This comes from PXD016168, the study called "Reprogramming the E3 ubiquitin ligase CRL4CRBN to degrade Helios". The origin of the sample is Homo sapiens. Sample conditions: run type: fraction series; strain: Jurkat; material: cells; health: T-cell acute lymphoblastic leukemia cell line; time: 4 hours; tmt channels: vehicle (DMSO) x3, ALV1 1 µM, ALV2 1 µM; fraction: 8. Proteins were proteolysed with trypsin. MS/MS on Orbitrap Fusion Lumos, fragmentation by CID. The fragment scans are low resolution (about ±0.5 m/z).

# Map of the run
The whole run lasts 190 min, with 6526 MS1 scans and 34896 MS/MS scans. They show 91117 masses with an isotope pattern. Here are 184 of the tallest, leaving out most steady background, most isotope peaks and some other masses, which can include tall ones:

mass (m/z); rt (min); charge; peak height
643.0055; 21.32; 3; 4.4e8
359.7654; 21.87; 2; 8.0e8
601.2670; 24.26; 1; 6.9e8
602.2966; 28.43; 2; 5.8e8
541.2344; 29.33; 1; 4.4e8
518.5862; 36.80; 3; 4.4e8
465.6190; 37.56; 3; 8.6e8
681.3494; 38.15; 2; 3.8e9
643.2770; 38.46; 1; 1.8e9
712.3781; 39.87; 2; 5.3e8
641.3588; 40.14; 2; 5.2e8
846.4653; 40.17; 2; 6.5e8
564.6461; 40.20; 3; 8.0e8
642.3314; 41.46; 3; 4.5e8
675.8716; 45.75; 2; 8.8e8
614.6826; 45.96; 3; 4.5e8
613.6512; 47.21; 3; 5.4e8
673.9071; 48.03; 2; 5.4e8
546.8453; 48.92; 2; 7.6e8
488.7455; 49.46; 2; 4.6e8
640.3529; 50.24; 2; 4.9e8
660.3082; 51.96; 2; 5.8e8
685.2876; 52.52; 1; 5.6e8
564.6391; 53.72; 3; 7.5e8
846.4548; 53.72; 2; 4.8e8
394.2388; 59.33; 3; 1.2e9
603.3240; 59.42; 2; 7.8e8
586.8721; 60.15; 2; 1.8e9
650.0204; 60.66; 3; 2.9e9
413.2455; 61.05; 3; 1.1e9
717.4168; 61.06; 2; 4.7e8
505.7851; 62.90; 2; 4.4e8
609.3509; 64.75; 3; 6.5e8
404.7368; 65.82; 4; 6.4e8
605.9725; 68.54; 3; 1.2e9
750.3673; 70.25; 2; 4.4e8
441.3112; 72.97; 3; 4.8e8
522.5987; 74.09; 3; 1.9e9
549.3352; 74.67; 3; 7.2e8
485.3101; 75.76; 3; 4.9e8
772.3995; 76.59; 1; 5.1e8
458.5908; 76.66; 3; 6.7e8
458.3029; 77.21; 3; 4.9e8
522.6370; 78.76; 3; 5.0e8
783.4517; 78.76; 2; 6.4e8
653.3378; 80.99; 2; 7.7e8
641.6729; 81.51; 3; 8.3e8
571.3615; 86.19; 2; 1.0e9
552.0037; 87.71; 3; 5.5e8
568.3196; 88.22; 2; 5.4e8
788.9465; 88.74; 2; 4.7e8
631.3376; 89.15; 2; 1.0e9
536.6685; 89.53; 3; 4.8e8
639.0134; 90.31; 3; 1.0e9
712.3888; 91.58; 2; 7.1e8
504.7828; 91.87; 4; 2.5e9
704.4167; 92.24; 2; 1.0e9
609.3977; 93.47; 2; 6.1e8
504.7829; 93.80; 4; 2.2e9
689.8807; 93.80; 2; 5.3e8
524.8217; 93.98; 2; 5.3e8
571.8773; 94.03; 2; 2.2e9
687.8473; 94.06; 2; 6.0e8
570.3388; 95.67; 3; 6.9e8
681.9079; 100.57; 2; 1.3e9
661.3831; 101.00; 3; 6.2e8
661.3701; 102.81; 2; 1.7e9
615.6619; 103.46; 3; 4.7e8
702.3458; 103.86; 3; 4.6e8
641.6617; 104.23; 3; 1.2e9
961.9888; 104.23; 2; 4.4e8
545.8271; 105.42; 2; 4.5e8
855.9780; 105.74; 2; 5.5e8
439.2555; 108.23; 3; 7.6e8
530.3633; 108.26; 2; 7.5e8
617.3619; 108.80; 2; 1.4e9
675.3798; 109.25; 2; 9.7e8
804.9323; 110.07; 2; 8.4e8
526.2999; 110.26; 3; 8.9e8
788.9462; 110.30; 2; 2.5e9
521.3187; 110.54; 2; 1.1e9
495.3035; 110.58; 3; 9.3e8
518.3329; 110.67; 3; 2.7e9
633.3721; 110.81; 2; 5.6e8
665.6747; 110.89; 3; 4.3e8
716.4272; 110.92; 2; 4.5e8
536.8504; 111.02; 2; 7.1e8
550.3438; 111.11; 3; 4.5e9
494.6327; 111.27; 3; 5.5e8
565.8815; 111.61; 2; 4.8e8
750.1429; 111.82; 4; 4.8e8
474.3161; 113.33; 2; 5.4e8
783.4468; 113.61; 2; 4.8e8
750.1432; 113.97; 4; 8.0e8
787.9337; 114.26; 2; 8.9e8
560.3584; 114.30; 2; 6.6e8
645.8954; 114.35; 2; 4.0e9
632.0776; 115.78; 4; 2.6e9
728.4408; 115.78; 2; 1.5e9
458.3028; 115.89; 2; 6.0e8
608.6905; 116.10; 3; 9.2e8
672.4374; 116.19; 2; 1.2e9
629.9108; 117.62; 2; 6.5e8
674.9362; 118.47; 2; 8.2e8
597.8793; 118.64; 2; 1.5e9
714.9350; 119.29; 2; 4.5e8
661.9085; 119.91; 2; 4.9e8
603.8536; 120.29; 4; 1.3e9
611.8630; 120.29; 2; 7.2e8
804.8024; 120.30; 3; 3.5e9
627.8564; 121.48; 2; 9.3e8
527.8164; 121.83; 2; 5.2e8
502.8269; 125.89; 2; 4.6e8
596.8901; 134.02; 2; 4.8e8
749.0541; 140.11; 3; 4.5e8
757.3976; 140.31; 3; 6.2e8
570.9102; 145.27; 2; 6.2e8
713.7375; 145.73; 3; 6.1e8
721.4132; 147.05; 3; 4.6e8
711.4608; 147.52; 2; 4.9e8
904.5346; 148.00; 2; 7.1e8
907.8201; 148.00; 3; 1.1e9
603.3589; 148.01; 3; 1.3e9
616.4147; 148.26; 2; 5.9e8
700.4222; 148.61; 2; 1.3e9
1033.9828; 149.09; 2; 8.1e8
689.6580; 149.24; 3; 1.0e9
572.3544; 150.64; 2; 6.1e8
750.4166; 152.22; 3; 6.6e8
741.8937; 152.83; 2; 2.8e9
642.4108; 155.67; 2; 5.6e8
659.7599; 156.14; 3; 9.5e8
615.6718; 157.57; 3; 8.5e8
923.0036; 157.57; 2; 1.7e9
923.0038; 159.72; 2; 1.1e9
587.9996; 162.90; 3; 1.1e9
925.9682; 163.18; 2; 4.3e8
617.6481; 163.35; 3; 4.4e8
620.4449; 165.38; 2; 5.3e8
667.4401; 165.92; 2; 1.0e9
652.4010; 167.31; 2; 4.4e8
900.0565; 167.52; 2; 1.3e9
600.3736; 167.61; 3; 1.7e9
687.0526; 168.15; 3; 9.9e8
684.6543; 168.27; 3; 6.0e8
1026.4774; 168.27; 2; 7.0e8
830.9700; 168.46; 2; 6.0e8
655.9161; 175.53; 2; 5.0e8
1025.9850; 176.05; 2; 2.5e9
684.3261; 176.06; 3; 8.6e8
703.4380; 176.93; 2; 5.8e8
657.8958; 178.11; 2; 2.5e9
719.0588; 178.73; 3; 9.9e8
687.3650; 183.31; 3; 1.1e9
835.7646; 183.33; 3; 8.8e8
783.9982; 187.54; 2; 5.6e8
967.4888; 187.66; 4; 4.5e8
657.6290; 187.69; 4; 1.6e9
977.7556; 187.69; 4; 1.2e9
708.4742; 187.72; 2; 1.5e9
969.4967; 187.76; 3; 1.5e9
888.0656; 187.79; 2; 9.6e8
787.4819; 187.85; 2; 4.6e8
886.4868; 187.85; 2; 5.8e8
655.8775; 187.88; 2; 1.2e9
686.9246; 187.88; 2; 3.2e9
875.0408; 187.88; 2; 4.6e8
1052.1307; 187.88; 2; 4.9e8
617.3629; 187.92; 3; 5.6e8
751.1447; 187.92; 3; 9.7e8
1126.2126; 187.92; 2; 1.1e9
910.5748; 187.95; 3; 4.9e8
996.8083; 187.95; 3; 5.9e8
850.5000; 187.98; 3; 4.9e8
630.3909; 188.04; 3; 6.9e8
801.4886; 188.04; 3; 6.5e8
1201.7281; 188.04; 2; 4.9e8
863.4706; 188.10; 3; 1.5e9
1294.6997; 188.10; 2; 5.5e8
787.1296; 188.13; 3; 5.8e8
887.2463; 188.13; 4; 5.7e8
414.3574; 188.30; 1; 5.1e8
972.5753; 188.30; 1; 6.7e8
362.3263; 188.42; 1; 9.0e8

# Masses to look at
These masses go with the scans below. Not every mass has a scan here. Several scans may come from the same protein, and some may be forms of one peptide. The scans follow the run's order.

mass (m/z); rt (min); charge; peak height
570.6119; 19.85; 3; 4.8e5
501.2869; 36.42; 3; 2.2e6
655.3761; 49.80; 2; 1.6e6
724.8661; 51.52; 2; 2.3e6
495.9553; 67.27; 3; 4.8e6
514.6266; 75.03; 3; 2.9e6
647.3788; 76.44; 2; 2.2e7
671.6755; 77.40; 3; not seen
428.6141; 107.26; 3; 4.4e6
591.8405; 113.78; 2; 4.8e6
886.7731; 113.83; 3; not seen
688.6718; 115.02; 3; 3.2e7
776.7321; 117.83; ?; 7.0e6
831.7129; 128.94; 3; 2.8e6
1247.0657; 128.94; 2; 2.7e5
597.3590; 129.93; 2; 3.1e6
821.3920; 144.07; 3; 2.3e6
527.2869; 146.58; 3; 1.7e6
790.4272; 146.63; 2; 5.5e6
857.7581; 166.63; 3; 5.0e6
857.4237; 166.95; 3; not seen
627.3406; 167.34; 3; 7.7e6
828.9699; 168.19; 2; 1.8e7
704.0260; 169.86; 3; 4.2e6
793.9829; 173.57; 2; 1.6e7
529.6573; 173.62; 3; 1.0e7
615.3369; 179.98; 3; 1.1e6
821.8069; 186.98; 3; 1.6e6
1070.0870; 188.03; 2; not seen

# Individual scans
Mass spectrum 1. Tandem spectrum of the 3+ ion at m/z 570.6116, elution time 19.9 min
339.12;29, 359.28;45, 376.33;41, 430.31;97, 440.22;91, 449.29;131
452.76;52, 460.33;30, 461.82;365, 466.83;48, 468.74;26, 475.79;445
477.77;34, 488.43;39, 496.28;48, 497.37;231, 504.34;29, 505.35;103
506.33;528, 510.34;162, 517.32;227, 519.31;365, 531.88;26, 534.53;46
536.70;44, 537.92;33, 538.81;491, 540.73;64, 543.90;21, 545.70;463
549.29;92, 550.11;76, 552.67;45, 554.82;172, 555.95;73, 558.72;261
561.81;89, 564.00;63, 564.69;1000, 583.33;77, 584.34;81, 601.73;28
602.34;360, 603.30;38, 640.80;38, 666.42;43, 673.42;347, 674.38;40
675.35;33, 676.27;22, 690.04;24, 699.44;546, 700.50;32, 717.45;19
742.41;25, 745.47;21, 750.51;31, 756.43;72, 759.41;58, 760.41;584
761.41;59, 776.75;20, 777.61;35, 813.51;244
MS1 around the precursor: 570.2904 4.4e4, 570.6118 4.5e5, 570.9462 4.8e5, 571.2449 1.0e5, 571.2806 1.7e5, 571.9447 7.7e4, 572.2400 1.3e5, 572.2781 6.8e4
Leading candidate: [TMT6plex]-EAPGN[Deamidated]GGHSAGPSWR
Certainty: 98%
Protein: DNA oxidative demethylase ALKBH2 (ALKBH2, Q6NS38)
Interpreted peaks:
- y5, 602.34
- y6, 673.42
- y7, 760.41
- y8++, 449.29
- y9++, 477.77
- y10++, 506.33
- b1, 359.28
- b2, 430.31
- b4, 584.34
- b5, 699.44
- b6, 756.43
- b7, 813.51
- b8++, 475.79
- b9++, 519.31
- y10-H2O++, 497.37
- b9-H2O++ or b3-NH3, 510.34
- b10++ or y11-H2O++, 554.82
- p-H2O+++, 564.69
- y5 M+1, 603.30
- y6 M+1, 674.38
- b5 M+1, 700.50
- y7 M+1, 761.41

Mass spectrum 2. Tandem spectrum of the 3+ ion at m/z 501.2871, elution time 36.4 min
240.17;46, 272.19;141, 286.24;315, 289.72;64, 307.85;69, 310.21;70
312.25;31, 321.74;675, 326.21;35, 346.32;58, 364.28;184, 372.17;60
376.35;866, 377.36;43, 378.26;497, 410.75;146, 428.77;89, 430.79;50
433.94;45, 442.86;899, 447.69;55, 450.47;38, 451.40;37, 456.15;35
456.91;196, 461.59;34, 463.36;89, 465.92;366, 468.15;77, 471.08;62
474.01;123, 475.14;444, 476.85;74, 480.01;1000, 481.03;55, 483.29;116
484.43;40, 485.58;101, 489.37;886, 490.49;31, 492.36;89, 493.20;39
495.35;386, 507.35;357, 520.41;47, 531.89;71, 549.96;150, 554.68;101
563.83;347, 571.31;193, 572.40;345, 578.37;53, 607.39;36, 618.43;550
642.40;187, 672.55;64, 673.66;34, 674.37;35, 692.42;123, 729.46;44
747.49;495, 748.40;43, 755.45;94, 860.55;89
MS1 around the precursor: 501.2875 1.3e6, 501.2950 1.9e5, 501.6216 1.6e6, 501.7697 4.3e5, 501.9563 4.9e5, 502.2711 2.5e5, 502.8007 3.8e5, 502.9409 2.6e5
Leading candidate: [TMT6plex]-M[Oxidation]GHALEEIK[TMT6plex]
Certainty: 99%
Protein: KH domain-containing, RNA-binding, signal transduction-associated protein 3 (KHDRBS3, O75525)
Interpreted peaks:
- y1, 376.35
- y2, 489.37
- y3, 618.43
- y4, 747.49
- y5, 860.55
- y5++, 430.79
- b3, 571.31
- b3++, 286.24
- b4, 642.40
- b4++, 321.74
- b5, 755.45
- b5++, 378.26
- b6++, 442.86
- b7++, 507.35
- y4-H2O, 729.46
- b8++ or y8++, 563.83
- p-H2O+++, 495.35
- y2 M+1, 490.49
- y4 M+1, 748.40

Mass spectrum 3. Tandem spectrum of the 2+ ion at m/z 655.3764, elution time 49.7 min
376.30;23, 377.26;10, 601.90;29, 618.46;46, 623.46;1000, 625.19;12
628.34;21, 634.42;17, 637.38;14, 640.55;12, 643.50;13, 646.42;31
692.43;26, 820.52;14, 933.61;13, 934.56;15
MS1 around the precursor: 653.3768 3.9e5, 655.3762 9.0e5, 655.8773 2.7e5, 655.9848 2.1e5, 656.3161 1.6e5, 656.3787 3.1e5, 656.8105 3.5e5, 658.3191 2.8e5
Leading candidate: [TMT6plex]-M[Oxidation]ISDIEK[TMT6plex]
Certainty: 90%
Protein: Centromere protein U (CENPU, Q71F23)
Interpreted peaks:
- y1, 376.30
- y3, 618.46
- b4, 692.43
- b6, 934.56
- p-H2O++, 646.42

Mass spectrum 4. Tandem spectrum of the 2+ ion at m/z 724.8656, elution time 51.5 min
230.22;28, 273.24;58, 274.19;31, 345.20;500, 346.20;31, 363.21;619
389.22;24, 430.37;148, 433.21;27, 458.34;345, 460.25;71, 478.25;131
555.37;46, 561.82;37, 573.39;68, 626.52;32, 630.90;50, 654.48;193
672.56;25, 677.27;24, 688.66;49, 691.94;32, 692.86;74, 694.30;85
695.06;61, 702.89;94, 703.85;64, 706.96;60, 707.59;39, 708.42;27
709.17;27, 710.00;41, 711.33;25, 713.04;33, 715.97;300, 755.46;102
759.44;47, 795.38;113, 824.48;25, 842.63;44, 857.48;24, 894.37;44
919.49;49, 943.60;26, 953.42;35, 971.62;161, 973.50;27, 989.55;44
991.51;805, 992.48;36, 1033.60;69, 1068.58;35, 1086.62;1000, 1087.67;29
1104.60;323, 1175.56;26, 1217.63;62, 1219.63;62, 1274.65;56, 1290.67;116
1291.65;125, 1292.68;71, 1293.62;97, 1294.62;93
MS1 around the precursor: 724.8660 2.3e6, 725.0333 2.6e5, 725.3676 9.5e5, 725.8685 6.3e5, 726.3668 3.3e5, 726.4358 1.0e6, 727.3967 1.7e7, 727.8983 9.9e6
Leading candidate: [TMT6plex]-DLPVTSEDMGR
Certainty: 99%
Protein: Ataxin-1-like (ATXN1L, P0C7T5)
Interpreted peaks:
- y3, 363.21
- y4, 478.25
- y6, 694.30
- y7, 795.38
- y8, 894.37
- y9, 991.51
- y10, 1104.60
- b1, 345.20
- b2, 458.34
- b3, 555.37
- b4, 654.48
- b5, 755.46
- b6, 842.63
- b7, 971.62
- b8, 1086.62
- b9, 1217.63
- b10, 1274.65
- y4-H2O, 460.25
- y6-NH3, 677.27
- y9-H2O, 973.50
- b6-H2O, 824.48
- b8-H2O, 1068.58
- a2, 430.37
- a4, 626.52
- a7, 943.60
- p-H2O++, 715.97
- y9 M+1, 992.48
- b8 M+1, 1087.67

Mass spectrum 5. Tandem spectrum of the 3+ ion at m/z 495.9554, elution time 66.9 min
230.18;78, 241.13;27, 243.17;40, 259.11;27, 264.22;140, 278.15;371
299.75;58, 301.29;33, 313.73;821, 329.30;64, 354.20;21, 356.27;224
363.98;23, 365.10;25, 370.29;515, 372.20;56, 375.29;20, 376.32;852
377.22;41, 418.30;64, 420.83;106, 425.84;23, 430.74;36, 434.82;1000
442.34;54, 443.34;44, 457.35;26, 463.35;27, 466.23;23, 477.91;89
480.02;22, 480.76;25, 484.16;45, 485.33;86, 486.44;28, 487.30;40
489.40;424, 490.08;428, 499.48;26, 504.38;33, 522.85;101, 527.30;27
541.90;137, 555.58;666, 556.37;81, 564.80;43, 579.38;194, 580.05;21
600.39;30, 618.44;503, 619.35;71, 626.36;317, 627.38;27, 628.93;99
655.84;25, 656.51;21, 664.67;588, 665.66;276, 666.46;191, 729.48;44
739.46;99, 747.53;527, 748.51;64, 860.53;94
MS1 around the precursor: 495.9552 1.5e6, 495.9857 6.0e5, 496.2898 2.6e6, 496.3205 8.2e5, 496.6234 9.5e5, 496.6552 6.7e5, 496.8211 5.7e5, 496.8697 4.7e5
Against scan 2, this peptide measures about 16.00 Da lighter. Recurring here: that scan's y1, y2, y3, y4 and y5. Moved by the same mass, divided by the ion's charge: that scan's b3++ to 278.15, b4 to 626.36, b4++ to 313.73, b5 to 739.46, b5++ to 370.29.
Leading candidate: [TMT6plex]-MGHALEEIK[TMT6plex]
Certainty: 99%
Protein: KH domain-containing, RNA-binding, signal transduction-associated protein 3 (KHDRBS3, O75525)
Interpreted peaks:
- y1, 376.32
- y2, 489.40
- y3, 618.44
- y4, 747.53
- y5, 860.53
- b2, 418.30
- b3++, 278.15
- b4, 626.36
- b4++, 313.73
- b5, 739.46
- b5++, 370.29
- b6++, 434.82
- b7++, 499.48
- y3-H2O, 600.39
- y4-H2O, 729.48
- a3, 527.30
- p-H2O+++, 490.08
- y1 M+1, 377.22
- y3 M+1, 619.35
- b4 M+1, 627.38
- y4 M+1, 748.51

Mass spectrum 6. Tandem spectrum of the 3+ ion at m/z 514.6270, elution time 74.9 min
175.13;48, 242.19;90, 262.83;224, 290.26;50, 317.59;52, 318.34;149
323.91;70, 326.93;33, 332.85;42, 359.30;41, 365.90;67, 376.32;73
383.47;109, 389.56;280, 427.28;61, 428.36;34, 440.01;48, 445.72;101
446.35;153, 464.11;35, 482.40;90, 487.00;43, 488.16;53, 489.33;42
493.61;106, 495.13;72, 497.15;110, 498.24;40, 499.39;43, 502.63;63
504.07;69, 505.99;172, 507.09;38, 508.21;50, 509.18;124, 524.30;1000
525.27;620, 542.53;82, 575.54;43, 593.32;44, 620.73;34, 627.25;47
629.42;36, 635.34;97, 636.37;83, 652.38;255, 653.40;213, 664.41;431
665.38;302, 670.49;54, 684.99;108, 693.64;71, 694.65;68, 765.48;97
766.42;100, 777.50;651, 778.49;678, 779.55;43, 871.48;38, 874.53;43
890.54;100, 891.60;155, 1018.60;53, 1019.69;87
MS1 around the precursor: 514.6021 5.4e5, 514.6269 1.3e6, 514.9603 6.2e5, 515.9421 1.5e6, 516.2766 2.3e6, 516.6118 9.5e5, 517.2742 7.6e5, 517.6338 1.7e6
Leading candidate: [TMT6plex]-VYTALLQPHDR
Certainty: 99%
Protein: Serine hydroxymethyltransferase, mitochondrial (SHMT2, P34897)
Interpreted peaks:
- y1, 175.13
- y2, 290.26
- y3, 427.28
- y4, 524.30
- y4++, 262.83
- y5, 652.38
- y5++, 326.93
- y6, 765.48
- y6++, 383.47
- y7++, 440.01
- b3, 593.32
- b4, 664.41
- b5, 777.50
- b5++, 389.56
- b6, 890.54
- b6++, 445.72
- b7, 1018.60
- y5-NH3, 635.34

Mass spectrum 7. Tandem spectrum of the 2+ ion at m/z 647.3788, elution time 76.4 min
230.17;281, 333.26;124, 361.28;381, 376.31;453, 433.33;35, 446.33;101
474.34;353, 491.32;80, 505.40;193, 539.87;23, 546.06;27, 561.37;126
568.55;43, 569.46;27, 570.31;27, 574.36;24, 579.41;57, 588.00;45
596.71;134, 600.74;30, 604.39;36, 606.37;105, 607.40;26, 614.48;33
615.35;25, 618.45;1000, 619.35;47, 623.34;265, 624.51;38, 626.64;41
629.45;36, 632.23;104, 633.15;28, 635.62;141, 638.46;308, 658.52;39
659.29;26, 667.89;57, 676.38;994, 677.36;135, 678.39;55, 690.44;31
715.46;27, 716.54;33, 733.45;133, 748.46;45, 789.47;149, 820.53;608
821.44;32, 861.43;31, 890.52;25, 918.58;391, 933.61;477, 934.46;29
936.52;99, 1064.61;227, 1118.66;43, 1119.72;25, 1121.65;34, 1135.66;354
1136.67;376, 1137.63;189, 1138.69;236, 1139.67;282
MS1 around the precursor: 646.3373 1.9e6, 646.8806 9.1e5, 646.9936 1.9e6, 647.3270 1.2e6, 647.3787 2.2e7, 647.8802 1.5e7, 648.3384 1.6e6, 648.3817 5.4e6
Compared with scan 3, the neutral mass is about 16.00 Da lighter. Recurring here: scan 3's y1 and y3. Moved by the same mass: that scan's b4 to 676.38, b6 to 918.58.
Leading candidate: [TMT6plex]-MISDIEK[TMT6plex]
Certainty: 99%
Protein: Centromere protein U (CENPU, Q71F23)
Interpreted peaks:
- y1, 376.31
- y2, 505.40
- y3, 618.45
- y4, 733.45
- y5, 820.53
- y6, 933.61
- b1, 361.28
- b2, 474.34
- b3, 561.37
- b4, 676.38
- b5, 789.47
- b6, 918.58
- y4-H2O, 715.46
- y4-NH3, 716.54
- b4-H2O, 658.52
- a1, 333.26
- a2, 446.33
- a6, 890.52
- p-H2O++, 638.46
- y3 M+1, 619.35
- b4 M+1, 677.36
- y5 M+1, 821.44
- y6 M+1, 934.46

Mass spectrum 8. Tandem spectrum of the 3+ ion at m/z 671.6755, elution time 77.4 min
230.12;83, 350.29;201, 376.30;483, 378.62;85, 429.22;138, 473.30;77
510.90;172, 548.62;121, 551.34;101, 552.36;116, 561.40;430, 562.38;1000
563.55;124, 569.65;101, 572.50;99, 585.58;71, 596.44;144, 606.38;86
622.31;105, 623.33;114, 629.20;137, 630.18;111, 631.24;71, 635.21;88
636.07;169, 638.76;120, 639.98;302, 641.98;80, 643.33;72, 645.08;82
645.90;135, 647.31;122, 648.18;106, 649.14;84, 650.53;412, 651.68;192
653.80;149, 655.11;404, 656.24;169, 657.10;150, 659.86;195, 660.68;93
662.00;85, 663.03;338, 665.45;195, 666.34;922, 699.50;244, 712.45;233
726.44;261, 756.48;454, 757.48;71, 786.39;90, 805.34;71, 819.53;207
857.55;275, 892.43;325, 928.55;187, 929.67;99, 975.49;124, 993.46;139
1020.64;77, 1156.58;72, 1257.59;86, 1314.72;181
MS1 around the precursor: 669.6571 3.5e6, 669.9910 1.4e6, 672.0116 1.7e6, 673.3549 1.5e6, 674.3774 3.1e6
Leading candidate: [TMT6plex]-SAYDPETYTGHWK[TMT6plex]
Certainty: 99%
Protein: tRNA (uracil-5-)-methyltransferase homolog A (TRMT2A, Q8IZ69)
Interpreted peaks:
- y1, 376.30
- y2, 562.38
- y3, 699.50
- y3++, 350.29
- y4, 756.48
- y5, 857.55
- y6, 1020.64
- y6++, 510.90
- y7++, 561.40
- b3, 551.34
- b4, 666.34
- b6, 892.43
- b7, 993.46
- b8, 1156.58
- b9, 1257.59
- b9++, 629.20
- b10, 1314.72
- b11++, 726.44
- b12++, 819.53
- y7-H2O++, 552.36
- b7-H2O, 975.49
- y2 M+1, 563.55
- y4 M+1, 757.48

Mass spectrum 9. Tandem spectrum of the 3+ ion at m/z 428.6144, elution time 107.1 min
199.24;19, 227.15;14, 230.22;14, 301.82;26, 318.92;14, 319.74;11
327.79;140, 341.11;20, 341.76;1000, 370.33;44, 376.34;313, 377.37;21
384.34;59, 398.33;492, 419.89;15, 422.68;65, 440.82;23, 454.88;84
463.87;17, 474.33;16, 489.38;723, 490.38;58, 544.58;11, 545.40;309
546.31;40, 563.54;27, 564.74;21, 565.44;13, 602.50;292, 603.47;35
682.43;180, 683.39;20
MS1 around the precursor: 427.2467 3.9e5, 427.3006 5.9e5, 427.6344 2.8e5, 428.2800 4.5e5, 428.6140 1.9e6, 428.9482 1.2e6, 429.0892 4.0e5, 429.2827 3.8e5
Leading candidate: QRIFHLLK[TMT6plex]
Certainty: 85%
Protein: Fucose-1-phosphate guanylyltransferase (FPGT, O14772)
Interpreted peaks:
- y1, 376.34
- y2, 489.38
- y3, 602.50
- y3++, 301.82
- b4, 545.40
- b5, 682.43
- b5++, 341.76
- b7++, 454.88
- b3 or b6++, 398.33
- p-H2O+++, 422.68
- y1 M+1, 377.37
- y2 M+1, 490.38
- b4 M+1, 546.31
- y3 M+1, 603.47
- b5 M+1, 683.39

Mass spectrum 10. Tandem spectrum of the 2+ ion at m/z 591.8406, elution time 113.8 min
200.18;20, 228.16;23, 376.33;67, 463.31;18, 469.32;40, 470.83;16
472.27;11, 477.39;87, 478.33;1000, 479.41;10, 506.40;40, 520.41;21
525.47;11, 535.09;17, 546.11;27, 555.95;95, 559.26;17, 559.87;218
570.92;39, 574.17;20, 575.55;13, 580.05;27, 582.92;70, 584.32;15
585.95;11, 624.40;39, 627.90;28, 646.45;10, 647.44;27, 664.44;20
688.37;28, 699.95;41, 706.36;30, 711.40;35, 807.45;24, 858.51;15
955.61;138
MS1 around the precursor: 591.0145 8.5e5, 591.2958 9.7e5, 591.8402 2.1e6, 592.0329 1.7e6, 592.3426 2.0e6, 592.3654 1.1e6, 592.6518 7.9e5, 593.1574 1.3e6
Leading candidate: NLPFSFTK[TMT6plex]
Certainty: 99%
Protein: Erbin (ERBIN, Q96RT1) (or a close relative)
Interpreted peaks:
- y1, 376.33
- y2, 477.39
- y3, 624.40
- y4, 711.40
- y6, 955.61
- y6++, 478.33
- b2, 228.16
- b4, 472.27
- b6, 706.36
- b7, 807.45
- y6-H2O++, 469.32
- b6-H2O, 688.37
- a2, 200.18
- p-H2O++, 582.92

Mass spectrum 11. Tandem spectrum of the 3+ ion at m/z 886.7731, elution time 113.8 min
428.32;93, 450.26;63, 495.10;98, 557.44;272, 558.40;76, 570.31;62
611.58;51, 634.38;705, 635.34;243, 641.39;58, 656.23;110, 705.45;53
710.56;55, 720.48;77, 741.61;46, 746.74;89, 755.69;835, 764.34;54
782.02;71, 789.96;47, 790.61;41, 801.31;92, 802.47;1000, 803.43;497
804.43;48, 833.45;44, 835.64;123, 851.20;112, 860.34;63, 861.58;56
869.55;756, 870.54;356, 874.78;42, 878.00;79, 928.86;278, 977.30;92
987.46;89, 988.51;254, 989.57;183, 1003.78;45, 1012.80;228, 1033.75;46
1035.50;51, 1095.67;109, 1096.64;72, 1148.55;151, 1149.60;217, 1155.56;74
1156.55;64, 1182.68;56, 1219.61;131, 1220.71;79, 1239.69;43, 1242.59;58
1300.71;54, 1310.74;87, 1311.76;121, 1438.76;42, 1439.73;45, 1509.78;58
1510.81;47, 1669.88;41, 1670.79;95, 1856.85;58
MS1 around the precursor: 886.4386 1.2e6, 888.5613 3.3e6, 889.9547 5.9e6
Leading candidate: [TMT6plex]-VVEPSQPESGAQAC[Carbamidomethyl]WPAPSFQR isolated at M+1
Certainty: 90%
Other possibilities: [TMT6plex]-VVEPSQPESGAQ[Deamidated]AC[Carbamidomethyl]WPAPSFQR (confidence 10%)
Protein: Ataxin-1-like (ATXN1L, P0C7T5)
Interpreted peaks, assuming the first:
- y3, 450.26
- y5, 634.38
- y6, 705.45
- y7, 802.47
- y8, 988.51
- y8++, 495.10
- y9, 1148.55
- y10, 1219.61
- y14++, 782.02
- b2, 428.32
- b3, 557.44
- b5, 741.61
- b6, 869.55
- b8, 1095.67
- b9, 1182.68
- b10, 1239.69
- b11, 1310.74
- b11++, 656.23
- b12, 1438.76
- b13, 1509.78
- b13++, 755.69
- b14, 1669.88
- b14++, 835.64
- b15++, 928.86
- b16++, 977.30
- b17++, 1012.80
- b3 M+1, 558.40
- y5 M+1, 635.34
- y7 M+1, 803.43
- b6 M+1, 870.54
- y8 M+1, 989.57
- b8 M+1, 1096.64
- y10 M+1, 1220.71
- b12 M+1, 1439.73
- b13 M+1, 1510.81

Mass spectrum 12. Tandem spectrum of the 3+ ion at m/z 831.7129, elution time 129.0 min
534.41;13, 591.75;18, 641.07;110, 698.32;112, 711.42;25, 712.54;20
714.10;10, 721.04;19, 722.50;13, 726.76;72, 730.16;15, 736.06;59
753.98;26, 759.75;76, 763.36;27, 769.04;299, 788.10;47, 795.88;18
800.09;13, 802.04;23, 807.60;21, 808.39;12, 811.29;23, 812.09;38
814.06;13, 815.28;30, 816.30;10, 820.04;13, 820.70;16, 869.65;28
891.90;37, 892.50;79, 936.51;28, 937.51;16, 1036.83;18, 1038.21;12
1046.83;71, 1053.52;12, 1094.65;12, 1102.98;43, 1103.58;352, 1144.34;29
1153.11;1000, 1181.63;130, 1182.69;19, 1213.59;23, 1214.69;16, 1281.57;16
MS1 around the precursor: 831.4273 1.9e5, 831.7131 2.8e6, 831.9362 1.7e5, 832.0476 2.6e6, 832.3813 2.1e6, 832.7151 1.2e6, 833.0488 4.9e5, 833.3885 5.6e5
Leading candidate: [TMT6plex]-YGEVEEMNVC[Carbamidomethyl]DNLGDHLVGN
Certainty: 90%
Protein: Splicing factor U2AF 35 kDa subunit (U2AF1, Q01081)
Interpreted peaks:
- y7, 711.42
- y11, 1213.59
- b6, 936.51
- b8, 1181.63
- b9++, 641.07
- b13++, 891.90
- b16++, 1046.83
- b17++, 1102.98
- b6 M+1, 937.51
- b8 M+1, 1182.69
- y11 M+1, 1214.69

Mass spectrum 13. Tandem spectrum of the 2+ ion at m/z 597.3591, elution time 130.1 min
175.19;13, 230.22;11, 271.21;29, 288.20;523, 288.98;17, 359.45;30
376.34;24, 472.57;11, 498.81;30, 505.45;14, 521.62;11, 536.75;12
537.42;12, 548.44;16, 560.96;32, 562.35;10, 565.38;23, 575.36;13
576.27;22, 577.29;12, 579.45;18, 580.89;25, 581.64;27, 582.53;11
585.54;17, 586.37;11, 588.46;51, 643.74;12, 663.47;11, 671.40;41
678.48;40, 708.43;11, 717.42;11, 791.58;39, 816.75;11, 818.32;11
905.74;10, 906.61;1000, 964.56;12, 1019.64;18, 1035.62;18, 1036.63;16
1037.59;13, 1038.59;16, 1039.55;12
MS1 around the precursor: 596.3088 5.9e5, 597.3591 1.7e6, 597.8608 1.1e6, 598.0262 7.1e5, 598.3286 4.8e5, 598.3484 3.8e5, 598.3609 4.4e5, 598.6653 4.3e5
Leading candidate: [TMT6plex]-STFLIDLR
Certainty: 95%
Protein: Procollagen galactosyltransferase 1 (COLGALT1, Q8NBJ5) (or a close relative)
Interpreted peaks:
- y2, 288.20
- b3, 565.38
- b4, 678.48
- b5, 791.58
- b6, 906.61
- y2-NH3, 271.21
- p-H2O++, 588.46

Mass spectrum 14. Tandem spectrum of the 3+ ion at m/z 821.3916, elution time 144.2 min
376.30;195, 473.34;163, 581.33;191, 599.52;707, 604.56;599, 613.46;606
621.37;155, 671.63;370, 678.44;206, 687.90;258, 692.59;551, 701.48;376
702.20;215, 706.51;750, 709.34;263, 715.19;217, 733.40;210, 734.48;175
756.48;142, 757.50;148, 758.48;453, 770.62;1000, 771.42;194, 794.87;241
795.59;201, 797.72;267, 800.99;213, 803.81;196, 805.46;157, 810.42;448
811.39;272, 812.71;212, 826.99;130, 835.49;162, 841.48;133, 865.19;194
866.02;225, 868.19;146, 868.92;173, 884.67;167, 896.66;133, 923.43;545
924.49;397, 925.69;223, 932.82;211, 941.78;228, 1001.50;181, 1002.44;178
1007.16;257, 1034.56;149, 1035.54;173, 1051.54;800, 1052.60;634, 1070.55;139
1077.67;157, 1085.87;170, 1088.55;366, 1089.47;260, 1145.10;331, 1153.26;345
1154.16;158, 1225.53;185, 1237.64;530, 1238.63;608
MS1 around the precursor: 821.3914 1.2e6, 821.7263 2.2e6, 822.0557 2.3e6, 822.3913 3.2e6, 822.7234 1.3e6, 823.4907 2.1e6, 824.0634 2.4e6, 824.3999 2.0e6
Leading candidate: [TMT6plex]-EYVGYC[Carbamidomethyl]SHWQLTQMFQR
Certainty: 99%
Protein: Mitochondrial chaperone BCS1 (BCS1L, Q9Y276)
Interpreted peaks:
- y4, 581.33
- y5, 709.34
- y6, 810.42
- y7, 923.43
- y8, 1051.54
- y9, 1237.64
- y10++, 687.90
- b3, 621.37
- b4, 678.44
- b5, 841.48
- b6, 1001.50
- b7, 1088.55
- b8, 1225.53
- b8++, 613.46
- b9++, 706.51
- b10++, 770.62
- b11++, 826.99
- b13++, 941.78
- b14++, 1007.16
- y8-NH3, 1034.56
- b7-H2O, 1070.55
- y7 M+1, 924.49
- b7 M+1, 1089.47

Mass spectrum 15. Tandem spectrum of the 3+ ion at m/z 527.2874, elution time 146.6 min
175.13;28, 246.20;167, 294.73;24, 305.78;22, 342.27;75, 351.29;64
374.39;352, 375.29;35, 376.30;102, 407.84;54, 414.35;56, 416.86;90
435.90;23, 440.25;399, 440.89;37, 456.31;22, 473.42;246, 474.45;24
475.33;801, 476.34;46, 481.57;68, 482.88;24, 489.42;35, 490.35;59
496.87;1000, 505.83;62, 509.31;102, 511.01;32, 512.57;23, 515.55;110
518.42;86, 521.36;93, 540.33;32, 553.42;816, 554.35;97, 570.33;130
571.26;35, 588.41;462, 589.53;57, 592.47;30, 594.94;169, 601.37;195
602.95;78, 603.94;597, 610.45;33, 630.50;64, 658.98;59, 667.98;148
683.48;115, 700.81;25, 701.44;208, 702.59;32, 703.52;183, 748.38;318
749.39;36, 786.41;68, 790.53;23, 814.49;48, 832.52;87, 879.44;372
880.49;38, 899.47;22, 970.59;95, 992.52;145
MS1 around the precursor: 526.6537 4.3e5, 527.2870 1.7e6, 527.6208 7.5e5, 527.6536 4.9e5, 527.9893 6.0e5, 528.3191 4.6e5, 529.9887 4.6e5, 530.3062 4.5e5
Leading candidate: [TMT6plex]-ADNAFMLLTQAR
Certainty: 99%
Protein: BTB/POZ domain-containing protein 1 (BTBD1, Q9H0C5) (or a close relative)
Interpreted peaks:
- y1, 175.13
- y2, 246.20
- y3, 374.39
- y4, 475.33
- y5, 588.41
- y5++, 294.73
- y6, 701.44
- y6++, 351.29
- y7, 832.52
- y7++, 416.86
- y8++, 490.35
- b4, 601.37
- b5, 748.38
- b6, 879.44
- b6++, 440.25
- b7, 992.52
- b7++, 496.87
- b8++, 553.42
- b9++, 603.94
- b10++, 667.98
- b11++, 703.52
- y5-H2O, 570.33
- y6-H2O, 683.48
- y7-H2O, 814.49
- b9-H2O++, 594.94
- p-H2O+++, 521.36
- y3 M+1, 375.29
- y4 M+1, 476.34
- y5-H2O M+1, 571.26
- y5 M+1, 589.53
- y6 M+1, 702.59
- b5 M+1, 749.39
- b6 M+1, 880.49

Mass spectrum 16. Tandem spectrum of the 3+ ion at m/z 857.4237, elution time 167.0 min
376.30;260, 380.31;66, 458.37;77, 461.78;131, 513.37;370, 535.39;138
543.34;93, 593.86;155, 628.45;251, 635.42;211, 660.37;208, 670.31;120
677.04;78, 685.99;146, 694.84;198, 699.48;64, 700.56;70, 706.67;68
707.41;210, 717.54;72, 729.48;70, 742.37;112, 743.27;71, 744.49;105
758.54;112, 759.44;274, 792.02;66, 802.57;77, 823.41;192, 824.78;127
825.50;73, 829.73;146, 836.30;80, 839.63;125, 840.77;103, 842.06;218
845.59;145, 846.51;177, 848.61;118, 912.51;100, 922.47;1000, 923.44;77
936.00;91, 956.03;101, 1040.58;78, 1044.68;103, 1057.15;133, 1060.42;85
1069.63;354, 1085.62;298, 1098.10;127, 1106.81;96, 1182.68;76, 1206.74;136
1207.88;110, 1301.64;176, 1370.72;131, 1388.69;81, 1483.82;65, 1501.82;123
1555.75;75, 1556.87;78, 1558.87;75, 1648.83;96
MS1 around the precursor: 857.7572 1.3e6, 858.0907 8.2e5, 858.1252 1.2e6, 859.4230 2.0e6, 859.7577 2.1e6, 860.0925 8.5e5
Leading candidate: [TMT6plex]-LDSDYVYTDSLFYMDHK[TMT6plex]
Certainty: 99%
Protein: Fucose-1-phosphate guanylyltransferase (FPGT, O14772)
Interpreted peaks:
- y1, 376.30
- y2, 513.37
- y3, 628.45
- y4, 759.44
- y4++, 380.31
- y6, 1069.63
- y6++, 535.39
- y7, 1182.68
- y8++, 635.42
- y13++, 956.03
- y15++, 1057.15
- b2, 458.37
- b4, 660.37
- b5, 823.41
- b7, 1085.62
- b7++, 543.34
- b8++, 593.86
- b9, 1301.64
- b10, 1388.69
- b10++, 694.84
- b11, 1501.82
- b16++, 1098.10
- b10-H2O++, 685.99
- b11-H2O, 1483.82
- y5++ or b6++, 461.78
- y4-NH3 or b11-H2O++, 742.37
- y11++ or b12++, 824.78
- y5 or b6, 922.47
- y11 or b12, 1648.83

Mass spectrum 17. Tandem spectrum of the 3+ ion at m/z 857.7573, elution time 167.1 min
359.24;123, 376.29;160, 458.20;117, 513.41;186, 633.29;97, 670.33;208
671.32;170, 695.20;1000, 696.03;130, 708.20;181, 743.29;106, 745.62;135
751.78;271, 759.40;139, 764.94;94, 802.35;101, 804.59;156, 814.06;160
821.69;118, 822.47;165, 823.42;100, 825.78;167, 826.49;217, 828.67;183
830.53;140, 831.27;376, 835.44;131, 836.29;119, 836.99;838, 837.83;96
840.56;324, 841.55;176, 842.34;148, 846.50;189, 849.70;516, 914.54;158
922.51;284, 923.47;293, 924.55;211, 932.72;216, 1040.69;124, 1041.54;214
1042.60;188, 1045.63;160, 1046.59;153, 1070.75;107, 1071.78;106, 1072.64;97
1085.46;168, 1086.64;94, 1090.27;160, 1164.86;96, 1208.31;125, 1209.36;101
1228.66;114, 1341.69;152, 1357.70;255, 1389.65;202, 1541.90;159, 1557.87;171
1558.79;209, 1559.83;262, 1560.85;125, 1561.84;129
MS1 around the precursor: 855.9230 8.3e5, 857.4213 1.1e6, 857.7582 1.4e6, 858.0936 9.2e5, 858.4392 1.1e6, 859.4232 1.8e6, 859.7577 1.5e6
Leading candidate: [TMT6plex]-LDSDYVYTDSLFYMDHK[TMT6plex] isolated at M+1
Certainty: 80%
Protein: Fucose-1-phosphate guanylyltransferase (FPGT, O14772), if the peptide is right
Interpreted peaks:
- y1, 376.29
- y2, 513.41
- y4, 759.40
- b2, 458.20
- b7, 1085.46
- b10++, 695.20
- b11++, 751.78
- y1-NH3, 359.24
- y5 or b6, 922.51
- b7 M+1, 1086.64

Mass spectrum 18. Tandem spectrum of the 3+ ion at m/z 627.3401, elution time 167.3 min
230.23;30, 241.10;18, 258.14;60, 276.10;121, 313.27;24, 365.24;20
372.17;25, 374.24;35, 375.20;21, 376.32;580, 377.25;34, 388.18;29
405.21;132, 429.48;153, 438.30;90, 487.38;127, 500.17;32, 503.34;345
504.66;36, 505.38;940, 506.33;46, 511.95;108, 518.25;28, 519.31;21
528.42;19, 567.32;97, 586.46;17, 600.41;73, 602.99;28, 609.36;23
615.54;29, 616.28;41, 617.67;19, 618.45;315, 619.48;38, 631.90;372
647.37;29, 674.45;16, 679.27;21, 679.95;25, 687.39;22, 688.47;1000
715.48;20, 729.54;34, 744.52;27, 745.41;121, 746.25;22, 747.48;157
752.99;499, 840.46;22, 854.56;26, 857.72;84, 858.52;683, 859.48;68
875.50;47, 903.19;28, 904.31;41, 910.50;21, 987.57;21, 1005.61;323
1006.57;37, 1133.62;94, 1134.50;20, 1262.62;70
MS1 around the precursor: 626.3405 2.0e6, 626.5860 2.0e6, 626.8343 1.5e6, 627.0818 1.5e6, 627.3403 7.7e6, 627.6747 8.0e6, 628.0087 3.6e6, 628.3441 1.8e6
Leading candidate: [TMT6plex]-AEADEIFQELEK[TMT6plex]
Certainty: 99%
Protein: DNA oxidative demethylase ALKBH2 (ALKBH2, Q6NS38)
Interpreted peaks:
- y1, 376.32
- y2, 505.38
- y3, 618.45
- y4, 747.48
- y4++, 374.24
- y5, 875.50
- y5++, 438.30
- y6++, 511.95
- b4, 616.28
- b5, 745.41
- b6, 858.52
- b7, 1005.61
- b7++, 503.34
- b8, 1133.62
- b8++, 567.32
- b9, 1262.62
- b9++, 631.90
- b10++, 688.47
- b11++, 752.99
- y2-H2O, 487.38
- y3-H2O, 600.41
- y4-H2O, 729.54
- b6-H2O, 840.46
- b7-H2O, 987.57
- b6++ or y5-H2O++, 429.48
- y1 M+1, 377.25
- y2 M+1, 506.33
- y3 M+1, 619.48
- b5 M+1, 746.25
- b6 M+1, 859.48
- b7 M+1, 1006.57
- b8 M+1, 1134.50

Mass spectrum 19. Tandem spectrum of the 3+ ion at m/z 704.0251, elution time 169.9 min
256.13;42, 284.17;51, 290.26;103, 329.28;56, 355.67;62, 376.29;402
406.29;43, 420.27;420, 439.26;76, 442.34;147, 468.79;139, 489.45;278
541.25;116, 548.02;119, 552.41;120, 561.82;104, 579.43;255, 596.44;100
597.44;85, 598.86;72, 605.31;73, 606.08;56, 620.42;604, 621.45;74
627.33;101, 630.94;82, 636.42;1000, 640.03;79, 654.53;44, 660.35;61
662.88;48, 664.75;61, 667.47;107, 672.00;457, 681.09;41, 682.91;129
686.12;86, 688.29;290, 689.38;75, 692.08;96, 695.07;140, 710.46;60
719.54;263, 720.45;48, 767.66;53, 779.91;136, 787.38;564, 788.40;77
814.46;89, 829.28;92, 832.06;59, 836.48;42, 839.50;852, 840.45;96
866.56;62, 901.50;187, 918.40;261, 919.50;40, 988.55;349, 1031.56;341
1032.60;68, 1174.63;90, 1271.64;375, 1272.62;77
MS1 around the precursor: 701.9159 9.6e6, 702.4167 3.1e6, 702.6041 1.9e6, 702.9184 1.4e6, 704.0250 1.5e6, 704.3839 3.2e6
Leading candidate: [TMT6plex]-VLHMEPWSSFDIYTR
Certainty: 99%
Protein: Dimethyladenosine transferase 2, mitochondrial (TFB2M, Q9H5Q4)
Interpreted peaks:
- y3, 439.26
- y4, 552.41
- y5, 667.47
- y6, 814.46
- y7, 901.50
- y8, 988.55
- y9, 1174.63
- y10, 1271.64
- y10++, 636.42
- b1, 329.28
- b2, 442.34
- b3, 579.43
- b3++, 290.26
- b4, 710.46
- b4++, 355.67
- b5, 839.50
- b5++, 420.27
- b6++, 468.79
- b7++, 561.82
- b8++, 605.31
- b11++, 779.91
- b12++, 836.48
- b13++, 918.40
- y10-H2O++, 627.33
- y11-H2O++, 692.08
- b8-H2O++, 596.44
- b9-H2O++, 640.03
- b5 M+1, 840.45
- y10 M+1, 1272.62

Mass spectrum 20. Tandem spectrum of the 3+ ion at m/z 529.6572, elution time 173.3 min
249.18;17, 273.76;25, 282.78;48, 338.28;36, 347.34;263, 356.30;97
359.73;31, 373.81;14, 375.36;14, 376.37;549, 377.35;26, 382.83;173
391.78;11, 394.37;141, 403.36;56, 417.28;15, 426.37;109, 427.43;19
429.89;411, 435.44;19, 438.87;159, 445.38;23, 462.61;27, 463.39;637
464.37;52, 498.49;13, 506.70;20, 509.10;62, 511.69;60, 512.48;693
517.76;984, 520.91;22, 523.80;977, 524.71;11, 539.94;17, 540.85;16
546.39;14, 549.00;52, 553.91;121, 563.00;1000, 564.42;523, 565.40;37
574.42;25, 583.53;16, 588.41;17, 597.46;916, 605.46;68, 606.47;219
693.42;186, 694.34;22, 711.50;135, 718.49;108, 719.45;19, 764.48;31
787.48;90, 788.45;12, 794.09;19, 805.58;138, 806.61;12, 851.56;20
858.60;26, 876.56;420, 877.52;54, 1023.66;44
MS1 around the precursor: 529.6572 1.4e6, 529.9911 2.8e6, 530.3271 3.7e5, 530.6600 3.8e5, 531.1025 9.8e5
Leading candidate: [TMT6plex]-VLYLSAFTSK[TMT6plex]
Certainty: 99%
Protein: Thy-1 membrane glycoprotein (THY1, P04216)
Interpreted peaks:
- y1, 376.37
- y2, 463.39
- y3, 564.42
- y3++, 282.78
- y4, 711.50
- y4++, 356.30
- b3, 605.46
- b4, 718.49
- b5, 805.58
- b5++, 403.36
- b6, 876.56
- b6++, 438.87
- b7, 1023.66
- b7++, 512.48
- b8++, 563.00
- b9++, 606.47
- y2-H2O, 445.38
- y4-H2O, 693.42
- y5-H2O, 764.48
- y5-H2O++, 382.83
- y6-H2O, 851.56
- y6-H2O++, 426.37
- b5-H2O, 787.48
- b5-H2O++, 394.37
- b6-H2O, 858.60
- b6-H2O++, 429.89
- b8-H2O++, 553.91
- b9-H2O++, 597.46
- p-H2O+++, 523.80
- y1 M+1, 377.35
- y2 M+1, 464.37
- y3 M+1, 565.40
- y4-H2O M+1, 694.34
- b4 M+1, 719.45
- b5-H2O M+1, 788.45
- b5 M+1, 806.61
- b6 M+1, 877.52

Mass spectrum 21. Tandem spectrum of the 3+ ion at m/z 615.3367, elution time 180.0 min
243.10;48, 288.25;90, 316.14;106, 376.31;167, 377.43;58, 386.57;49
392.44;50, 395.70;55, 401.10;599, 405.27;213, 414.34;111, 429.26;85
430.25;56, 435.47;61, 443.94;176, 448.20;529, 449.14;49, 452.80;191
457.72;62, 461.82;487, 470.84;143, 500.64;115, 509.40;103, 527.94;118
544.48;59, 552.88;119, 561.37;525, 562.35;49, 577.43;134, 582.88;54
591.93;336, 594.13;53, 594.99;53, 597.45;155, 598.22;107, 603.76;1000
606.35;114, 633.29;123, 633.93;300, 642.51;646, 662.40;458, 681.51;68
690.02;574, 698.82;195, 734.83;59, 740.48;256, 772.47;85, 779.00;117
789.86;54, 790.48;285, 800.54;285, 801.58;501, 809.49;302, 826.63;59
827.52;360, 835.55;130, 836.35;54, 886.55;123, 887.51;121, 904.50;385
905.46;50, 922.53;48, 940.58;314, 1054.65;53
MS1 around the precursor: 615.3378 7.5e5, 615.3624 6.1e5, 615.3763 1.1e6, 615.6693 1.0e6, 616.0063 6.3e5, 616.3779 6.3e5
Leading candidate: [TMT6plex]-SFLYSINQTIC[Carbamidomethyl]LR
Certainty: 99%
Protein: Isoform 2 of Protein BANP (BANP, Q8N9N5-2) (or a close relative)
Interpreted peaks:
- y2, 288.25
- y3, 448.20
- y4, 561.37
- y5, 662.40
- y6, 790.48
- y6++, 395.70
- y7, 904.50
- y7++, 452.80
- y8++, 509.40
- y9++, 552.88
- b3, 577.43
- b4, 740.48
- b5, 827.52
- b5++, 414.34
- b6, 940.58
- b6++, 470.84
- b7, 1054.65
- b7++, 527.94
- b8++, 591.93
- b9++, 642.51
- b10++, 698.82
- b11++, 779.00
- b12++, 835.55
- y6-H2O, 772.47
- y7-H2O, 886.55
- y7-H2O++, 443.94
- b5-H2O, 809.49
- b6-H2O, 922.53
- b6-H2O++, 461.82
- b8-H2O++, 582.88
- b10-H2O++, 690.02
- b12-H2O++, 826.63
- y3 M+1, 449.14
- y4 M+1, 562.35
- y7 M+1, 905.46

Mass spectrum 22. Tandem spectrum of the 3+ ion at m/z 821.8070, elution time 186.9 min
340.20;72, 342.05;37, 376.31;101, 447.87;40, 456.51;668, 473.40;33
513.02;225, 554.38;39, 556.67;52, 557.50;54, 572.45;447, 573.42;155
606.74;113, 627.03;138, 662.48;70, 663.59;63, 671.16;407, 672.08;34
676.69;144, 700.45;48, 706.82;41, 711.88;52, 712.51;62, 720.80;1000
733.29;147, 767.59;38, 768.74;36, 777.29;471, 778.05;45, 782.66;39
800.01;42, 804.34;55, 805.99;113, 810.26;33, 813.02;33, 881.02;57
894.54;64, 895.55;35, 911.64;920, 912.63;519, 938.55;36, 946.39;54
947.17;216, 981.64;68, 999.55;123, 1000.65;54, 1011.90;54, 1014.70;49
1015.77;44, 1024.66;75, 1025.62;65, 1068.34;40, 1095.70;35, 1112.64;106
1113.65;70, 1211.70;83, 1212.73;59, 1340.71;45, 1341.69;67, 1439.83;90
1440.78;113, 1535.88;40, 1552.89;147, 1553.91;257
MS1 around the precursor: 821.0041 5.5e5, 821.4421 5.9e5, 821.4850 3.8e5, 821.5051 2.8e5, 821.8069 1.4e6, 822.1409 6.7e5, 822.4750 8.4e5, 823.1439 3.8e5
Leading candidate: TNILNSEQVIVEVLPNQPVK[TMT6plex]
Certainty: 99%
Protein: Structural maintenance of chromosomes flexible hinge domain-containing protein 1 (SMCHD1, A6NHR9)
Interpreted peaks:
- y1, 376.31
- y3, 572.45
- y4, 700.45
- y6, 911.64
- y6++, 456.51
- y7, 1024.66
- y7++, 513.02
- y9++, 627.03
- y10++, 676.69
- y11++, 733.29
- y12++, 782.66
- y16++, 1011.90
- y17++, 1068.34
- b9, 999.55
- b10, 1112.64
- b11, 1211.70
- b11++, 606.74
- b12, 1340.71
- b12++, 671.16
- b13, 1439.83
- b13++, 720.80
- b14, 1552.89
- b14++, 777.29
- y3-H2O, 554.38
- y6-NH3, 894.54
- b14-NH3, 1535.88
- y3 M+1, 573.42
- y6-NH3 M+1, 895.55
- y6 M+1, 912.63
- b9 M+1, 1000.65
- b10 M+1, 1113.65
- b11 M+1, 1212.73

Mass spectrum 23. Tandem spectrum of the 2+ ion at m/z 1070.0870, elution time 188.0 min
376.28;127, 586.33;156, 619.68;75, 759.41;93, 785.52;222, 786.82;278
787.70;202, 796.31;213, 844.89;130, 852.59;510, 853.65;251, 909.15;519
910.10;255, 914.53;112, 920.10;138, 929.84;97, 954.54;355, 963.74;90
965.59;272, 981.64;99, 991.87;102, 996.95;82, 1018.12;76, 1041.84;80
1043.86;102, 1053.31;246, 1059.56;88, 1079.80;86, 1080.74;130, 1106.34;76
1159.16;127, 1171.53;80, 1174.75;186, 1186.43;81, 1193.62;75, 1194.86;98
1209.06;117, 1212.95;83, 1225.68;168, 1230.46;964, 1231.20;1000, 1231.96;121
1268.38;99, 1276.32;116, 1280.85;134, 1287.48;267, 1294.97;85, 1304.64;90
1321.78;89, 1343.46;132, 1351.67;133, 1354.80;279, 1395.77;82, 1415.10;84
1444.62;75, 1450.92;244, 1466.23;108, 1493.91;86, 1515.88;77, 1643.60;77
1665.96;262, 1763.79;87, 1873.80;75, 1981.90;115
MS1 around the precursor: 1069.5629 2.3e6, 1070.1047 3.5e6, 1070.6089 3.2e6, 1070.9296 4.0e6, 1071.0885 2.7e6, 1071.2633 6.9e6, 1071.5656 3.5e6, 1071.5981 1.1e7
Leading candidate: [TMT6plex]-MLPVDEFLPVMFDK[TMT6plex]
Certainty: 90%
Protein: Procollagen galactosyltransferase 1 (COLGALT1, Q8NBJ5)
Interpreted peaks:
- y1, 376.28
- y6, 965.59
- y8, 1225.68
- y9, 1354.80
- y12, 1665.96
- b5, 785.52
- b6, 914.53
- b8, 1174.75

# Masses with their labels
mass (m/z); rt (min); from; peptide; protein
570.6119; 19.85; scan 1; [TMT6plex]-EAPGN[Deamidated]GGHSAGPSWR; ALKBH2
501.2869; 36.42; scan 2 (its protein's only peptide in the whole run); [TMT6plex]-M[Oxidation]GHALEEIK[TMT6plex]; KHDRBS3 (rests on one peptide)
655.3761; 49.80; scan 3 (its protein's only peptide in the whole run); [TMT6plex]-M[Oxidation]ISDIEK[TMT6plex]; CENPU (rests on one peptide)
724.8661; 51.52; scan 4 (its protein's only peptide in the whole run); [TMT6plex]-DLPVTSEDMGR; ATXN1L (rests on one peptide)
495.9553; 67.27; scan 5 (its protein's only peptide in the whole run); [TMT6plex]-MGHALEEIK[TMT6plex]; KHDRBS3 (rests on one peptide)
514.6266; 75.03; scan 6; [TMT6plex]-VYTALLQPHDR; SHMT2
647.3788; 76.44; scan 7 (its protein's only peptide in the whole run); [TMT6plex]-MISDIEK[TMT6plex]; CENPU (rests on one peptide)
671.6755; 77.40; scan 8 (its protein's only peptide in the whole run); [TMT6plex]-SAYDPETYTGHWK[TMT6plex]; TRMT2A (rests on one peptide)
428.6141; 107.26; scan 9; QRIFHLLK[TMT6plex]; FPGT
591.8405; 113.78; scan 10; NLPFSFTK[TMT6plex]; ERBIN (or a close relative)
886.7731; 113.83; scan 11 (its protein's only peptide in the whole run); [TMT6plex]-VVEPSQPESGAQAC[Carbamidomethyl]WPAPSFQR isolated at M+1; ATXN1L (rests on one peptide)
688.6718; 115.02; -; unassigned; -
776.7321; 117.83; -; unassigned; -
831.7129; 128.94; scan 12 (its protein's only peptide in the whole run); [TMT6plex]-YGEVEEMNVC[Carbamidomethyl]DNLGDHLVGN; U2AF1 (rests on one peptide)
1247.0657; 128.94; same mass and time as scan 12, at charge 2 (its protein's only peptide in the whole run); [TMT6plex]-YGEVEEMNVC[Carbamidomethyl]DNLGDHLVGN; U2AF1 (rests on one peptide)
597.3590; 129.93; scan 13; [TMT6plex]-STFLIDLR; COLGALT1 (or a close relative)
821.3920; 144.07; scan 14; [TMT6plex]-EYVGYC[Carbamidomethyl]SHWQLTQMFQR; BCS1L
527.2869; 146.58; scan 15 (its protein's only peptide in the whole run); [TMT6plex]-ADNAFMLLTQAR; BTBD1 (or a close relative) (rests on one peptide)
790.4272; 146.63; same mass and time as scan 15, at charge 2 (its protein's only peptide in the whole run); [TMT6plex]-ADNAFMLLTQAR; BTBD1 (or a close relative) (rests on one peptide)
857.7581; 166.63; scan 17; [TMT6plex]-LDSDYVYTDSLFYMDHK[TMT6plex] isolated at M+1 (uncertain); FPGT, if the peptide is right
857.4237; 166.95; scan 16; [TMT6plex]-LDSDYVYTDSLFYMDHK[TMT6plex]; FPGT
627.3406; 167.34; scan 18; [TMT6plex]-AEADEIFQELEK[TMT6plex]; ALKBH2
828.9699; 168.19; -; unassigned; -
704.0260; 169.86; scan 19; [TMT6plex]-VLHMEPWSSFDIYTR; TFB2M
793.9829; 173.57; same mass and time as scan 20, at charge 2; [TMT6plex]-VLYLSAFTSK[TMT6plex]; THY1
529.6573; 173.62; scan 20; [TMT6plex]-VLYLSAFTSK[TMT6plex]; THY1
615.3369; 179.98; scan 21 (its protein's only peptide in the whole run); [TMT6plex]-SFLYSINQTIC[Carbamidomethyl]LR; BANP (or a close relative) (rests on one peptide)
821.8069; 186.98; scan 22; TNILNSEQVIVEVLPNQPVK[TMT6plex]; SMCHD1
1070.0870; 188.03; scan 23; [TMT6plex]-MLPVDEFLPVMFDK[TMT6plex]; COLGALT1

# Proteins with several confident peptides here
- Scans 1 and 18: 2 peptides of DNA oxidative demethylase ALKBH2 (ALKBH2, Q6NS38). These scans cover residues 44-58 and 76-87 of its 261 residues.
- Scans 4 and 11: 2 peptides of Ataxin-1-like (ATXN1L, P0C7T5). These scans cover residues 18-28 and 634-655 of its 689 residues.
- Scans 9 and 16: 2 peptides of Fucose-1-phosphate guanylyltransferase (FPGT, O14772). These scans cover residues 276-292 and 348-355 of its 607 residues. Scan 17 may belong here too.
- Scans 13 and 23: 2 peptides of Procollagen galactosyltransferase 1 (COLGALT1, Q8NBJ5). These scans cover residues 236-243 and 518-531 of its 622 residues. 1 of the peptides could also come from a close relative.